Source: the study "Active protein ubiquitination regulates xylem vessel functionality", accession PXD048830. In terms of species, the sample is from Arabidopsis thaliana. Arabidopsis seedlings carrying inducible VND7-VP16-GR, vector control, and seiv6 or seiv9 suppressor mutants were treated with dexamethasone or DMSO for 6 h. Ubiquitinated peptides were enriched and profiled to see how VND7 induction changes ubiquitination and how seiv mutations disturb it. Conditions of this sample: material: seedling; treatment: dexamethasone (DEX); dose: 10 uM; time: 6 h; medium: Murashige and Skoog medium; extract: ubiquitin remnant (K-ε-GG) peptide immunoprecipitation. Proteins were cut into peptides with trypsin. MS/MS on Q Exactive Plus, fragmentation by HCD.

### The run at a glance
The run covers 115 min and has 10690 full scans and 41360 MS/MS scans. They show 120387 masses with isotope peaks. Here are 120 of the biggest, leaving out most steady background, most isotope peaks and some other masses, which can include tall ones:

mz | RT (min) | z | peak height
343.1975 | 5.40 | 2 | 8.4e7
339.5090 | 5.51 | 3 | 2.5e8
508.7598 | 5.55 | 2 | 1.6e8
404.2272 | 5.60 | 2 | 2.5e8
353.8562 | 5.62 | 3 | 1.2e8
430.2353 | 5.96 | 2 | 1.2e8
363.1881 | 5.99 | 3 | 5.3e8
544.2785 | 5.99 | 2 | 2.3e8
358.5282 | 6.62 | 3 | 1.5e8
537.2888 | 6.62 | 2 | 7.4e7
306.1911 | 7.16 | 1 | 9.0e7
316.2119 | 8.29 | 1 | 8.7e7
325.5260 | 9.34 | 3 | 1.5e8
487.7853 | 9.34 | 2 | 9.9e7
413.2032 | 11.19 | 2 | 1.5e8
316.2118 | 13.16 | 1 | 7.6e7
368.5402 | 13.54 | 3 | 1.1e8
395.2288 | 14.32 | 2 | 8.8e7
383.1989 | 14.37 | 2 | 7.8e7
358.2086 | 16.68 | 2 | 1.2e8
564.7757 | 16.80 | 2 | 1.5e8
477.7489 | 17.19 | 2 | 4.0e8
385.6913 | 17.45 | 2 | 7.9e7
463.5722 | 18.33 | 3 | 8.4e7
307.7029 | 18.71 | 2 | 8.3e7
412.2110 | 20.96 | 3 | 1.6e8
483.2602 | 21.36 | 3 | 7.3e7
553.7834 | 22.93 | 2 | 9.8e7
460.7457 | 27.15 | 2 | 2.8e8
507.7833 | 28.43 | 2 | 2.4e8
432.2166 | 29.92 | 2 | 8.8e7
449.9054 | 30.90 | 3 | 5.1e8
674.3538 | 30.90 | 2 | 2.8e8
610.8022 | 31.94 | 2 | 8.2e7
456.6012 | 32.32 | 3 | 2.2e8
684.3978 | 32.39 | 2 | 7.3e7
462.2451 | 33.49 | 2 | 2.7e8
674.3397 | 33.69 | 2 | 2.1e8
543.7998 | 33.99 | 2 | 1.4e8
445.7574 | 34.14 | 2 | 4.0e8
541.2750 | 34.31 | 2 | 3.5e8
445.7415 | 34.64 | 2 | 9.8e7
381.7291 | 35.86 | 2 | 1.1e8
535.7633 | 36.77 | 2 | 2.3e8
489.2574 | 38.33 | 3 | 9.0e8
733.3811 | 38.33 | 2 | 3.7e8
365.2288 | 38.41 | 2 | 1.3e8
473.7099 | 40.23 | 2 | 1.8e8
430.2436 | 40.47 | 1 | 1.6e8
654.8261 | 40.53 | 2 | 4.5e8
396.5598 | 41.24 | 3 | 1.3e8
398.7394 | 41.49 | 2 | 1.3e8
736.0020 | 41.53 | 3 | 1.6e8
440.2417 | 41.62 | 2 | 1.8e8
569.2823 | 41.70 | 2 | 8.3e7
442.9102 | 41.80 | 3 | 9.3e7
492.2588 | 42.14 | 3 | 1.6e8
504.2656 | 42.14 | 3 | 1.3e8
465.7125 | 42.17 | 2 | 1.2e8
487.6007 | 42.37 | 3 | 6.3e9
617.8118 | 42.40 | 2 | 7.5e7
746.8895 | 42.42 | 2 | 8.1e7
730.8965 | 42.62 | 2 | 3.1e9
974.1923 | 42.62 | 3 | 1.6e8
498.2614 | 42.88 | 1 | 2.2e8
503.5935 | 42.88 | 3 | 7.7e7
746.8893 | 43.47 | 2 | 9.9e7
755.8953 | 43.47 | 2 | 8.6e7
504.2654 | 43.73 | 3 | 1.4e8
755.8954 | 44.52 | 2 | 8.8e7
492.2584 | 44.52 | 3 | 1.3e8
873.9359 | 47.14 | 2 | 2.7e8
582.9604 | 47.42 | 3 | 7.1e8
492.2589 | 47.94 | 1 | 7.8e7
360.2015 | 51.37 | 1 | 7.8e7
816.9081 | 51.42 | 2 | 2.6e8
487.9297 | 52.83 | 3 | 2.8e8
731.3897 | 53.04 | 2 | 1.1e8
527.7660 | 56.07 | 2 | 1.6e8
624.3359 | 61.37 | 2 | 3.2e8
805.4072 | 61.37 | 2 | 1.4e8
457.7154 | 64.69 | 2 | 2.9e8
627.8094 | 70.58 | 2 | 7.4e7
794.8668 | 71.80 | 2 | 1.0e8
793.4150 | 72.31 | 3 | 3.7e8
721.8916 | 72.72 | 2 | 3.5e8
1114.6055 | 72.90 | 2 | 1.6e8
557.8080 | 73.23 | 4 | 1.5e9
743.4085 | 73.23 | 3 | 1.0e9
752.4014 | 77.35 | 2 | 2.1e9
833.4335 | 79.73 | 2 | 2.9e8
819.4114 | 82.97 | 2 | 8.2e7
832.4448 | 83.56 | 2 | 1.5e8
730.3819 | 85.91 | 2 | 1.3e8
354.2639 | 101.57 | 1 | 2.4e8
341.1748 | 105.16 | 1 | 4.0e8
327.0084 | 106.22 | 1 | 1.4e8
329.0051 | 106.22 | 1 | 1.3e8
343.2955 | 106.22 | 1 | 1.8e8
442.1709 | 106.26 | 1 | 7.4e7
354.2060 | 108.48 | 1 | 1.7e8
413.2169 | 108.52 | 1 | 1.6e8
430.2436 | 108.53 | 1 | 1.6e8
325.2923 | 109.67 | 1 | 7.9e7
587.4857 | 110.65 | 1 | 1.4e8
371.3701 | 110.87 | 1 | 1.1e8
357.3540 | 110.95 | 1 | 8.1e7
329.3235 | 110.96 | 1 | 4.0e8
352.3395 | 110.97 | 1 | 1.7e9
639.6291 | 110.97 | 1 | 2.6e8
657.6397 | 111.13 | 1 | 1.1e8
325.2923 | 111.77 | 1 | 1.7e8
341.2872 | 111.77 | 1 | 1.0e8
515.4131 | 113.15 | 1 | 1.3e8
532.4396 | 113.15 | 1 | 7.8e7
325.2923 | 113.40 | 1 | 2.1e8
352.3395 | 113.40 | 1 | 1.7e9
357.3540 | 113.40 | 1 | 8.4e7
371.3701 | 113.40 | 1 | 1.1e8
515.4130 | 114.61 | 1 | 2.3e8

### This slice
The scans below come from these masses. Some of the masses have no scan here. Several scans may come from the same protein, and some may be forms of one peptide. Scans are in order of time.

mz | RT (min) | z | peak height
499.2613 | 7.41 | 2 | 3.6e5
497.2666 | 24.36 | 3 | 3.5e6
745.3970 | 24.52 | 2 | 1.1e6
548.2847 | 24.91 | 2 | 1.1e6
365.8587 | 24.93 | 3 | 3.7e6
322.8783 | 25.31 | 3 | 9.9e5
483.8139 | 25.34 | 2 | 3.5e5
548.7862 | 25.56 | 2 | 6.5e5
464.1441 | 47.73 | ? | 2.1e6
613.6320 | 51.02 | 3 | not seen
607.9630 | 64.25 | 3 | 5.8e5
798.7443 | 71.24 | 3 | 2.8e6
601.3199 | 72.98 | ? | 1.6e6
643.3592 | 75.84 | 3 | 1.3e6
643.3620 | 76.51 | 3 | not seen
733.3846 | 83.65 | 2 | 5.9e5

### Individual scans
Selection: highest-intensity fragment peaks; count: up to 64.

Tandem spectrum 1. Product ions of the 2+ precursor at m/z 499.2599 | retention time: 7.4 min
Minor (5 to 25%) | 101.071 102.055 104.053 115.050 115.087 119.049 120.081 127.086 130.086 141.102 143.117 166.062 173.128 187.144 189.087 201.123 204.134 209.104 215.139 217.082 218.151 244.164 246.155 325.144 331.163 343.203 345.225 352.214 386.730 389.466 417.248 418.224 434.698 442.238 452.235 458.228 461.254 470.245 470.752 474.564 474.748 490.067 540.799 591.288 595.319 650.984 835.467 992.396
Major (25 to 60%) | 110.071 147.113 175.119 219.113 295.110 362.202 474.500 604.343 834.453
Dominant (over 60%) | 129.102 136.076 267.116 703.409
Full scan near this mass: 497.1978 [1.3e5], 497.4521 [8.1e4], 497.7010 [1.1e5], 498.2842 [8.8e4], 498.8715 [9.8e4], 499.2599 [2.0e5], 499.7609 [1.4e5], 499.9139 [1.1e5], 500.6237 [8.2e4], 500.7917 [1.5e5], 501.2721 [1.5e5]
Top candidate: YMVK(gg)SAGK
Match probability: 99%
Peaks accounted for:
147.113: y(1)
204.134: y(2)
362.202: y(4)
604.343: y(5)
703.409: y(6)
352.214: y(6)²⁺
834.453: y(7)
295.110: b(2)
129.102: y(1)-H2O
130.086: y(1)-NH3
343.203: y(6)-H2O²⁺
267.116: a(2)
104.053: M immonium
136.076: Y immonium

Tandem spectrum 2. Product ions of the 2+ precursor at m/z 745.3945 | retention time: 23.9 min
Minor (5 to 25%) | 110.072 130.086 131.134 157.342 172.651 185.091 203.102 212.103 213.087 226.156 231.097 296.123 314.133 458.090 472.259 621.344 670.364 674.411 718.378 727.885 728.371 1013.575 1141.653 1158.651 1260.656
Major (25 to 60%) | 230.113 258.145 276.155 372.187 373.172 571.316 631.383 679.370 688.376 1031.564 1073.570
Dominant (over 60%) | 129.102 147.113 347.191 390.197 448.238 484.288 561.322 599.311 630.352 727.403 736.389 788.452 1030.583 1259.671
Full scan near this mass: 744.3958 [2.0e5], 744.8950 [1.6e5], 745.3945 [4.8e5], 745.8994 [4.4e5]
Top candidate: ETTQK(gg)NILTAEK
Match probability: 99%
Peaks accounted for:
147.113: y(1)
276.155: y(2)
347.191: y(3)
448.238: y(4)
561.322: y(5)
674.411: y(6)
788.452: y(7)
1030.583: y(8)
1158.651: y(9)
1259.671: y(10)
630.352: y(10)²⁺
231.097: b(2)
129.102: y(1)-H2O
130.086: y(1)-NH3
258.145: y(2)-H2O
1013.575: y(8)-NH3
571.316: y(9)-NH3²⁺
621.344: y(10)-H2O²⁺
213.087: b(2)-H2O
314.133: b(3)-H2O
599.311: b(10)-NH3²⁺
203.102: a(2)
736.389: p-H2O²⁺
212.103: internal TQ-H2O
230.113: internal TQ

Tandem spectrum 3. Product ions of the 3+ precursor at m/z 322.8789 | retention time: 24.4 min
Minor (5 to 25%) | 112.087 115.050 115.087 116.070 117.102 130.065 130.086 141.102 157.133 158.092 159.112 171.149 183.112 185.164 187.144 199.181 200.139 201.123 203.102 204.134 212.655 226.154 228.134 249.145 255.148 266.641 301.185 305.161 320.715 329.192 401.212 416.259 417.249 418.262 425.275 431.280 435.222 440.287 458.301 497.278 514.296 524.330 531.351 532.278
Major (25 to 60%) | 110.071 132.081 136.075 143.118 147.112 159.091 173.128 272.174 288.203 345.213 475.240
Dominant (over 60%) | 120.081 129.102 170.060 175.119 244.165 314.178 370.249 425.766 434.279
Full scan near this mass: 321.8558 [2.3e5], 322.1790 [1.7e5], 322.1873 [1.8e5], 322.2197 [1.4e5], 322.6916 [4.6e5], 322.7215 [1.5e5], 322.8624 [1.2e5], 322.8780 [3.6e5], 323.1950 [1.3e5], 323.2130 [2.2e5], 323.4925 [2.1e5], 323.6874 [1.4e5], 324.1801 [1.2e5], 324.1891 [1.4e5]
Top candidate: VQVVLRPR
Match probability: 98%
Peaks accounted for:
175.119: y(1)
272.174: y(2)
320.715: y(5)²⁺
370.249: y(6)²⁺
434.279: y(7)²⁺
228.134: b(2)
158.092: y(1)-NH3
255.148: y(2)-NH3
524.330: y(4)-NH3
425.766: y(7)-NH3²⁺
200.139: a(2)
440.287: internal QVVL
112.087: R-NH3 immonium

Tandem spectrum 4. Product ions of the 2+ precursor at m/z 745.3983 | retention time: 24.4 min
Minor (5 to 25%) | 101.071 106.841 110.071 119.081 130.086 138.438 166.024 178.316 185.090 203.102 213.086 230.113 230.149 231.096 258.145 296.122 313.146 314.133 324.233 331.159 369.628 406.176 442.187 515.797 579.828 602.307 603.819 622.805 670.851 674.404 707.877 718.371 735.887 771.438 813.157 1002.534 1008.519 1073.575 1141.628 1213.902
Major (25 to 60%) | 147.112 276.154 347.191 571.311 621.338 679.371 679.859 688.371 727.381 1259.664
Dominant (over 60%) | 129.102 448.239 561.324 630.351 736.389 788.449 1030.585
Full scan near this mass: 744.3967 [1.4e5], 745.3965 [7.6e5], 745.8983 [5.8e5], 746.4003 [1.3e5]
The same precursor as scan 2. The peaks in common include that scan's y(2), y(3), y(4), y(5), y(6), y(7), y(8) and y(10)²⁺.
Top candidate: ETTQK(gg)NILTAEK
Match probability: 99%
Peaks accounted for:
147.112: y(1)
276.154: y(2)
347.191: y(3)
448.239: y(4)
561.324: y(5)
674.404: y(6)
788.449: y(7)
1030.585: y(8)
515.797: y(8)²⁺
579.828: y(9)²⁺
630.351: y(10)²⁺
231.096: b(2)
129.102: y(1)-H2O
130.086: y(1)-NH3
258.145: y(2)-H2O
1141.628: y(9)-NH3
571.311: y(9)-NH3²⁺
621.338: y(10)-H2O²⁺
213.086: b(2)-H2O
314.133: b(3)-H2O
442.187: b(4)-H2O
203.102: a(2)
736.389: p-H2O²⁺
230.113: internal TQ
331.159: internal TTQ
101.071: Q immonium

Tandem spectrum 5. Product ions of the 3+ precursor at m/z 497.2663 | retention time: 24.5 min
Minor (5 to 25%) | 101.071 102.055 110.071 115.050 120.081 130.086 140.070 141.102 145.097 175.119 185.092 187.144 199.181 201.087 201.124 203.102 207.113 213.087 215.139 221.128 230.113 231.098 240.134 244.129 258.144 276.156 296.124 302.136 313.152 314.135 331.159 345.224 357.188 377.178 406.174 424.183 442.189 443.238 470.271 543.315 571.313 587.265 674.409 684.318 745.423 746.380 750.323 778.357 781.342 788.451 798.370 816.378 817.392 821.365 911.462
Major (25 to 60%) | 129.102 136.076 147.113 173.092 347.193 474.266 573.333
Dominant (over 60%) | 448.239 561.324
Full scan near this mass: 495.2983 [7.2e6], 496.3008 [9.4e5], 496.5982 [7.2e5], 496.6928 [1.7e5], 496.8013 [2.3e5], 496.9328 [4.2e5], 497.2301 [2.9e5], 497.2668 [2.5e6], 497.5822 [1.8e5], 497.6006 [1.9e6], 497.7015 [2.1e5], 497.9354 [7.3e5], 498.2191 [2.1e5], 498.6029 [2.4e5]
The same neutral mass as scan 2, at another charge. Recurring here: that scan's b(2), y(1), y(2), y(3), y(4), y(5), y(6) and y(7).
Top candidate: ETTQK(gg)NILTAEK
Match probability: 99%
Peaks accounted for:
147.113: y(1)
276.156: y(2)
347.193: y(3)
448.239: y(4)
561.324: y(5)
674.409: y(6)
788.451: y(7)
231.098: b(2)
816.378: b(6)
129.102: y(1)-H2O
130.086: y(1)-NH3
258.144: y(2)-H2O
543.315: y(5)-H2O
571.313: y(9)-NH3²⁺
213.087: b(2)-H2O
314.135: b(3)-H2O
442.189: b(4)-H2O
798.370: b(6)-H2O
911.462: b(7)-H2O
102.055: a(1)
203.102: a(2)
145.097: internal TA-CO
173.092: internal TA
187.144: internal LT-CO
201.087: internal AE
215.139: internal LT
230.113: internal TQ
302.136: internal TAE
313.152: internal TTQ-H2O
331.159: internal TTQ
357.188: internal K(gg)N
470.271: internal K(gg)NI
101.071: Q immonium

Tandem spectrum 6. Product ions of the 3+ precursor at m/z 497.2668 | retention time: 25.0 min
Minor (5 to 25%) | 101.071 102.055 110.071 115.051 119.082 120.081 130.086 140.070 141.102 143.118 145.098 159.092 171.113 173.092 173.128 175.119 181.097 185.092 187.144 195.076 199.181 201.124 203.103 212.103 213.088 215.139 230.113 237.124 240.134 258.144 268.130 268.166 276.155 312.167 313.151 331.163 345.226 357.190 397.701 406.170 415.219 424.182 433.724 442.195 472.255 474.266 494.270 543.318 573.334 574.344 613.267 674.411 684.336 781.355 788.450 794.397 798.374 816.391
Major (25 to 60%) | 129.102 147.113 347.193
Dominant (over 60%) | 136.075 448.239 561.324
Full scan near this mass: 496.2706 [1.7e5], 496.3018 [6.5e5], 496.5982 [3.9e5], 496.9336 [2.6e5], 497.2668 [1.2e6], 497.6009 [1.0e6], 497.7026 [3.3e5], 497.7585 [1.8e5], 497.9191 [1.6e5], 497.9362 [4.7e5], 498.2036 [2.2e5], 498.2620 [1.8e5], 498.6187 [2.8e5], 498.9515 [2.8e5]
The same precursor as scan 5. Shared peaks include scan 5's b(6), y(1), y(2), y(3), y(4), y(5), y(6) and y(7).
Top candidate: ETTQK(gg)NILTAEK
Match probability: 99%
Peaks accounted for:
147.113: y(1)
276.155: y(2)
347.193: y(3)
448.239: y(4)
561.324: y(5)
674.411: y(6)
788.450: y(7)
816.391: b(6)
129.102: y(1)-H2O
130.086: y(1)-NH3
258.144: y(2)-H2O
543.318: y(5)-H2O
213.088: b(2)-H2O
442.195: b(4)-H2O
684.336: b(5)-H2O
798.374: b(6)-H2O
102.055: a(1)
203.103: a(2)
145.098: internal TA-CO
173.092: internal TA
187.144: internal LT-CO
212.103: internal TQ-H2O
215.139: internal LT
230.113: internal TQ
313.151: internal TTQ-H2O
331.163: internal TTQ
357.190: internal K(gg)N
415.219: internal LTAE
101.071: Q immonium

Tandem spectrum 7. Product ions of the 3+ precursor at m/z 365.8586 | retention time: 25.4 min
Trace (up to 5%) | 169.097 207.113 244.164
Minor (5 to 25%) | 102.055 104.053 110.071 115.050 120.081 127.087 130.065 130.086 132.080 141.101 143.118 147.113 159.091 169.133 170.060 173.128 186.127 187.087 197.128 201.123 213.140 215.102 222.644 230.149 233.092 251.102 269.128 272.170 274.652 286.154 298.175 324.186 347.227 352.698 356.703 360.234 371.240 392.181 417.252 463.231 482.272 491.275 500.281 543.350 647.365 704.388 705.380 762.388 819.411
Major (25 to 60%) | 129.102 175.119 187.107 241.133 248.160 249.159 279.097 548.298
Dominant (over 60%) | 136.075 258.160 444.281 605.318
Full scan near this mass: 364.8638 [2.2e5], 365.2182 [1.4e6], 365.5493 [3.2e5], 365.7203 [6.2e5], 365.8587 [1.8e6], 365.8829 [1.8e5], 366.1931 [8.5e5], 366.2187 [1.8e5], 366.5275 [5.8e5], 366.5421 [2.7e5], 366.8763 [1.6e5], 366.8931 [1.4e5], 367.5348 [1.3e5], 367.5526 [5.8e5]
Top candidate: IYDVGMK(gg)R
Match probability: 99%
Peaks accounted for:
175.119: y(1)
417.252: y(2)
548.298: y(3)
274.652: y(3)²⁺
605.318: y(4)
704.388: y(5)
352.698: y(5)²⁺
819.411: y(6)
392.181: b(3)
249.159: a(2)
104.053: M immonium
136.075: Y immonium

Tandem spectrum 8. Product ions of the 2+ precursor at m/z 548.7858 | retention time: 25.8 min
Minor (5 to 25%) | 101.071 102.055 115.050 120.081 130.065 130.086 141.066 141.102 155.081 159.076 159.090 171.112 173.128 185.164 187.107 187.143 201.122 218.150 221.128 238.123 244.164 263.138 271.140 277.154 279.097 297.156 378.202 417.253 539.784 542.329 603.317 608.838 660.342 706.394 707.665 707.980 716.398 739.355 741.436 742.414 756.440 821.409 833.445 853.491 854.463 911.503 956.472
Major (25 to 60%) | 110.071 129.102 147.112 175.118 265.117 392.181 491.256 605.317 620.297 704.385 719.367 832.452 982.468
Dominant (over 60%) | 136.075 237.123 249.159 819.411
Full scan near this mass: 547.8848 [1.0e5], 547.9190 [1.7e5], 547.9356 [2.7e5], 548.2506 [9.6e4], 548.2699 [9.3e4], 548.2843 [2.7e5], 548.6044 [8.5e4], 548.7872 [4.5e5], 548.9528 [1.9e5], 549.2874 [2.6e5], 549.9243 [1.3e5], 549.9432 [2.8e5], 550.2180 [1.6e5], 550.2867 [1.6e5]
Top candidate: IYDVGMK(gg)R at M+1
Match probability: 99%
Peaks accounted for:
175.118: y(1)
417.253: y(2)
605.317: y(4)
704.385: y(5)
819.411: y(6)
982.468: y(7)
277.154: b(2)
392.181: b(3)
491.256: b(4)
249.159: a(2)
136.075: Y immonium

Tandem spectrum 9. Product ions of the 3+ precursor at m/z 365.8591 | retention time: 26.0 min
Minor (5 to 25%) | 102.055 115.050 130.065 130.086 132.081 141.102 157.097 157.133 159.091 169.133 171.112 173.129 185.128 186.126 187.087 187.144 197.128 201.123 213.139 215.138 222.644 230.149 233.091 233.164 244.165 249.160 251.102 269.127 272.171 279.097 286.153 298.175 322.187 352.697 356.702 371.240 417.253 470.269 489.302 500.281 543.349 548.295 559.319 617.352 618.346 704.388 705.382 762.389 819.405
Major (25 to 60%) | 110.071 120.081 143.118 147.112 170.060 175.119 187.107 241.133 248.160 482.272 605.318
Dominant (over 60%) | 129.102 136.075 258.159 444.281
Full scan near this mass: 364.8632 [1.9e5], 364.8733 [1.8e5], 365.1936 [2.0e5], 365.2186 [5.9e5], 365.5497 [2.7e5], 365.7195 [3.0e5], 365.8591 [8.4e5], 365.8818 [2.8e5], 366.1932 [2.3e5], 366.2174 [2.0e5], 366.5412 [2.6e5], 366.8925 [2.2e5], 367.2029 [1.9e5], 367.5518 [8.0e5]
The same precursor as scan 7. Recurring here: scan 7's y(1), y(2), y(3), y(4), y(5), y(5)²⁺ and y(6).
Top candidate: IYDVGMK(gg)R
Match probability: 99%
Peaks accounted for:
175.119: y(1)
417.253: y(2)
548.295: y(3)
605.318: y(4)
704.388: y(5)
352.697: y(5)²⁺
819.405: y(6)
249.160: a(2)
136.075: Y immonium

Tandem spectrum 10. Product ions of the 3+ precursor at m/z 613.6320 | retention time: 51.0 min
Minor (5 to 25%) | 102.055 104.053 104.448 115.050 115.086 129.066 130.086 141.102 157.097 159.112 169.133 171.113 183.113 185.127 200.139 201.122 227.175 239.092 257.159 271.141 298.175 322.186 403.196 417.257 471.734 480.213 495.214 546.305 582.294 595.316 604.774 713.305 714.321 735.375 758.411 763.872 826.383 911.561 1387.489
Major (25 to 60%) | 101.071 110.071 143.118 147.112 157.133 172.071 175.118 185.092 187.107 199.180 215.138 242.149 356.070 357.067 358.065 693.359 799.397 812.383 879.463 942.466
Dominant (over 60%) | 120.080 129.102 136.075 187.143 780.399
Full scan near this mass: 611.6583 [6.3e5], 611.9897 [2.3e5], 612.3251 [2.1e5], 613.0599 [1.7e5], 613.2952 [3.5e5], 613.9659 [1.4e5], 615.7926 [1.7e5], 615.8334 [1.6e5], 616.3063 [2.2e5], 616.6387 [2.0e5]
Top candidate: SPLIDGDNM(ox)VSFEK(gg)R at M+1
Match probability: 99%
Peaks accounted for:
175.118: y(1)
417.257: y(2)
546.305: y(3)
693.359: y(4)
780.399: y(5)
879.463: y(6)
714.321: y(11)²⁺
185.092: b(2)
298.175: b(3)
812.383: b(8)
157.097: a(2)
102.055: E immonium
104.053: M immonium
120.080: F immonium

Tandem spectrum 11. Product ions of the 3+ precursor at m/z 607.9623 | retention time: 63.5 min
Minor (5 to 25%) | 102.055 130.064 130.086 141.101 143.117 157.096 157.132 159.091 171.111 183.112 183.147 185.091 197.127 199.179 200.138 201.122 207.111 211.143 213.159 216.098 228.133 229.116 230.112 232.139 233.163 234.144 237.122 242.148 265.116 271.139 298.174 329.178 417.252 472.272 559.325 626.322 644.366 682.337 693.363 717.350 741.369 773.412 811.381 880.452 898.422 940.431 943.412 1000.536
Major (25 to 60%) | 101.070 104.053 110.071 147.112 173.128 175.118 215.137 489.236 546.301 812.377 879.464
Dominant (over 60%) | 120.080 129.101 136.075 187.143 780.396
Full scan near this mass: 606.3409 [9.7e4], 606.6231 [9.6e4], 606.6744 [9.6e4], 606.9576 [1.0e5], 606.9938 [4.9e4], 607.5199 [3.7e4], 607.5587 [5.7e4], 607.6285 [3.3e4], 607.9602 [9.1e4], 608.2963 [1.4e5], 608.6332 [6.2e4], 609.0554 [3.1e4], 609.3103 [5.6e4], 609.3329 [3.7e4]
Top candidate: SPLIDGDNMVSFEK(gg)R
Match probability: 95%
Peaks accounted for:
175.118: y(1)
417.252: y(2)
546.301: y(3)
693.363: y(4)
780.396: y(5)
879.464: y(6)
185.091: b(2)
298.174: b(3)
812.377: b(8)
943.412: b(9)
157.096: a(2)
102.055: E immonium
104.053: M immonium
120.080: F immonium

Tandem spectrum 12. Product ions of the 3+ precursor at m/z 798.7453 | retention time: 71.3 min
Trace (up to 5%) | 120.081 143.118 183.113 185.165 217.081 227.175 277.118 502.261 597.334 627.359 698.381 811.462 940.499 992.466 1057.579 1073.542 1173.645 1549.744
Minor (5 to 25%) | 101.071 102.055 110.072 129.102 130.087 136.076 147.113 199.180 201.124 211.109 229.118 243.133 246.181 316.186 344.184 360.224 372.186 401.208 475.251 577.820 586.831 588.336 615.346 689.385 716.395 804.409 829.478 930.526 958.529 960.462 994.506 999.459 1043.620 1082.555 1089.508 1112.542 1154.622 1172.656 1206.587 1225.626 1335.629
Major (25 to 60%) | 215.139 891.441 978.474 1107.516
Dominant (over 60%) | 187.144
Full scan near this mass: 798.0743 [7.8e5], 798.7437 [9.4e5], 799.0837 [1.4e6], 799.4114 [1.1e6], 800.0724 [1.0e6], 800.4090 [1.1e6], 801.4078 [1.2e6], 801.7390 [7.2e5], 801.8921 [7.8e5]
Top candidate: unidentified

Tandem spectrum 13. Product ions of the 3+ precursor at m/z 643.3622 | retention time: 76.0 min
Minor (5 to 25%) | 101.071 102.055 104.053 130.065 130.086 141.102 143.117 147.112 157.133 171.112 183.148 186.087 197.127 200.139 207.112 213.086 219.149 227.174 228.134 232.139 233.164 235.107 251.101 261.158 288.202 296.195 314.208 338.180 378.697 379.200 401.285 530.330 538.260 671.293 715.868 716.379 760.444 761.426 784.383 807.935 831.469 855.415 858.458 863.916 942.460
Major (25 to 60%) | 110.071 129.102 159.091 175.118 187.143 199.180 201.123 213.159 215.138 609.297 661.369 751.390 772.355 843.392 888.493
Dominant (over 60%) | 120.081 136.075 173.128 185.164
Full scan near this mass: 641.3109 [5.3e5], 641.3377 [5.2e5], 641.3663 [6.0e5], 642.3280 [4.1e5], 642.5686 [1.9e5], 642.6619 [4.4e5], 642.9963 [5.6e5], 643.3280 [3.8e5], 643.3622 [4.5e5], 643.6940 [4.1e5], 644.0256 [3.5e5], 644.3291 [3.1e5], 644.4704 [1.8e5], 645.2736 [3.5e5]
Top candidate: VITIAGENK(gg)GAVMEILR
Match probability: 99%
Peaks accounted for:
175.118: y(1)
288.202: y(2)
401.285: y(3)
530.330: y(4)
661.369: y(5)
760.444: y(6)
831.469: y(7)
888.493: y(8)
715.868: y(12)²⁺
751.390: y(13)²⁺
807.935: y(14)²⁺
858.458: y(15)²⁺
213.159: b(2)
314.208: b(3)
296.195: b(3)-H2O
185.164: a(2)
228.134: internal GAV
102.055: E immonium
104.053: M immonium

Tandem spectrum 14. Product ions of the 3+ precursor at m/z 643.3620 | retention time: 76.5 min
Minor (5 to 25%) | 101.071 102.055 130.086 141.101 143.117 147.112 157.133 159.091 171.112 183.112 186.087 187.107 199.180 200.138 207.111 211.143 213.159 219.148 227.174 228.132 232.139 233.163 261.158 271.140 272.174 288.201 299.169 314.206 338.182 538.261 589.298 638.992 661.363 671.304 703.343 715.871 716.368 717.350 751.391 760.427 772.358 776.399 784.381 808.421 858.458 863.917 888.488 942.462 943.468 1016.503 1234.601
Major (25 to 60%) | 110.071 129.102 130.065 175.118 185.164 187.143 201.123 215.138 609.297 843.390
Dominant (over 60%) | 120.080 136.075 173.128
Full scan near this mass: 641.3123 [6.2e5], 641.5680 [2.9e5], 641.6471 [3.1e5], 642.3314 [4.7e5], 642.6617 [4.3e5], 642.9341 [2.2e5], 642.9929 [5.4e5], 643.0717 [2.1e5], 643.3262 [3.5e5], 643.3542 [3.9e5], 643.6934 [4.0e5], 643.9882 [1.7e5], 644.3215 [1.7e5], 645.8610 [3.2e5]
The same precursor as scan 13. Recurring here: that scan's y(1), y(2), y(5), y(6), y(8), y(12)²⁺, y(13)²⁺ and y(15)²⁺.
Top candidate: VITIAGENK(gg)GAVMEILR
Match probability: 99%
Peaks accounted for:
175.118: y(1)
288.201: y(2)
661.363: y(5)
760.427: y(6)
888.488: y(8)
715.871: y(12)²⁺
751.391: y(13)²⁺
858.458: y(15)²⁺
213.159: b(2)
314.206: b(3)
185.164: a(2)
102.055: E immonium
716.368: y(12)²⁺ M+1

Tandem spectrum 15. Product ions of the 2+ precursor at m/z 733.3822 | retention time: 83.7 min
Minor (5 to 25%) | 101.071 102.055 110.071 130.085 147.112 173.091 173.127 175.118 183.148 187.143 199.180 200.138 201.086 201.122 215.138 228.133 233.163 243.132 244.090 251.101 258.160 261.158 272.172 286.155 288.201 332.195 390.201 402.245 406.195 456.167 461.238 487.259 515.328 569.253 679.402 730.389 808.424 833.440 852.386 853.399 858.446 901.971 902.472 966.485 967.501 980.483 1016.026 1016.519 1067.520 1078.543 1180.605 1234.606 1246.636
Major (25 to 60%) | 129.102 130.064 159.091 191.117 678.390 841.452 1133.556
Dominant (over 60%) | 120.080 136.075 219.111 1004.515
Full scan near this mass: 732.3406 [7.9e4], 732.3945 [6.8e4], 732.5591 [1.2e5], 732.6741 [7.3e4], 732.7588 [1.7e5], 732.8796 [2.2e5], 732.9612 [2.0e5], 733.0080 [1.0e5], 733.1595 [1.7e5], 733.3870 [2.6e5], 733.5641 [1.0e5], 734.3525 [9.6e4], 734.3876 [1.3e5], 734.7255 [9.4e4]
Top candidate: AFLEYYYLNLR at M+1
Match probability: 90%
Peaks accounted for:
175.118: y(1)
288.201: y(2)
402.245: y(3)
515.328: y(4)
678.390: y(5)
841.452: y(6)
1004.515: y(7)
1133.556: y(8)
1246.636: y(9)
219.111: b(2)
332.195: b(3)
461.238: b(4)
191.117: a(2)
200.138: internal LN-CO
215.138: internal LE-CO
228.133: internal LN
233.163: internal FL-CO
243.132: internal LE
261.158: internal FL
390.201: internal FLE
406.195: internal LEY
102.055: E immonium
120.080: F immonium
136.075: Y immonium
Apparently also in the isolation window: WVLSFQAFPTNR (2+, m/z 733.38): b(2) 286.155, y(4) 487.259, y(8) 980.483, y(9) 1067.520, y(10) 1180.605

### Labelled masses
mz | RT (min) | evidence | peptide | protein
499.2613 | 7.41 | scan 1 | YMVK(gg)SAGK | RPL10C (or a close relative)
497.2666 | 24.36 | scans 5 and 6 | ETTQK(gg)NILTAEK | Putative extensin (Q9ZNU3)
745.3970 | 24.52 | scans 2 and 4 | ETTQK(gg)NILTAEK | Putative extensin (Q9ZNU3)
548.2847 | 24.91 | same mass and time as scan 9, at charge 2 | IYDVGMK(gg)R | RPL10C (or a close relative)
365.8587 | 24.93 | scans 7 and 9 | IYDVGMK(gg)R | RPL10C (or a close relative)
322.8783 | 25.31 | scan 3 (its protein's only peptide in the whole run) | VQVVLRPR | DEGP2 (rests on one peptide)
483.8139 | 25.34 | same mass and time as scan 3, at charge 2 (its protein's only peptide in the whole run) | VQVVLRPR | DEGP2 (rests on one peptide)
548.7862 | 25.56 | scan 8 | IYDVGMK(gg)R at M+1 | RPL10C (or a close relative)
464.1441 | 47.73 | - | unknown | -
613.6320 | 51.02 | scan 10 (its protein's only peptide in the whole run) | SPLIDGDNM(ox)VSFEK(gg)R at M+1 | Transmembrane protein (Q9LVW5) (rests on one peptide)
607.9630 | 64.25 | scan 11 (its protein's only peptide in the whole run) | SPLIDGDNMVSFEK(gg)R | Transmembrane protein (Q9LVW5) (rests on one peptide)
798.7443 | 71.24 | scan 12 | unknown | -
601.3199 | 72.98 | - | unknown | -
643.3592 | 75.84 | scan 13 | VITIAGENK(gg)GAVMEILR | Putative extensin (Q9ZNU3)
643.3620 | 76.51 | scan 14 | VITIAGENK(gg)GAVMEILR | Putative extensin (Q9ZNU3)
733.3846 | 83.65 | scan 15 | AFLEYYYLNLR at M+1 | -

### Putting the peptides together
- Scans 1, 7, 8 and 9: 2 peptides of Large ribosomal subunit protein uL16x (RPL10C, Q93W22). These scans cover residues 33-40 and 75-82 of its 221 residues. Each could also come from a close relative.
- Scans 2, 4, 5, 6, 13 and 14: 2 peptides of Putative extensin (At2g46630, Q9ZNU3). These scans cover residues 192-203 and 264-280 of its 394 residues.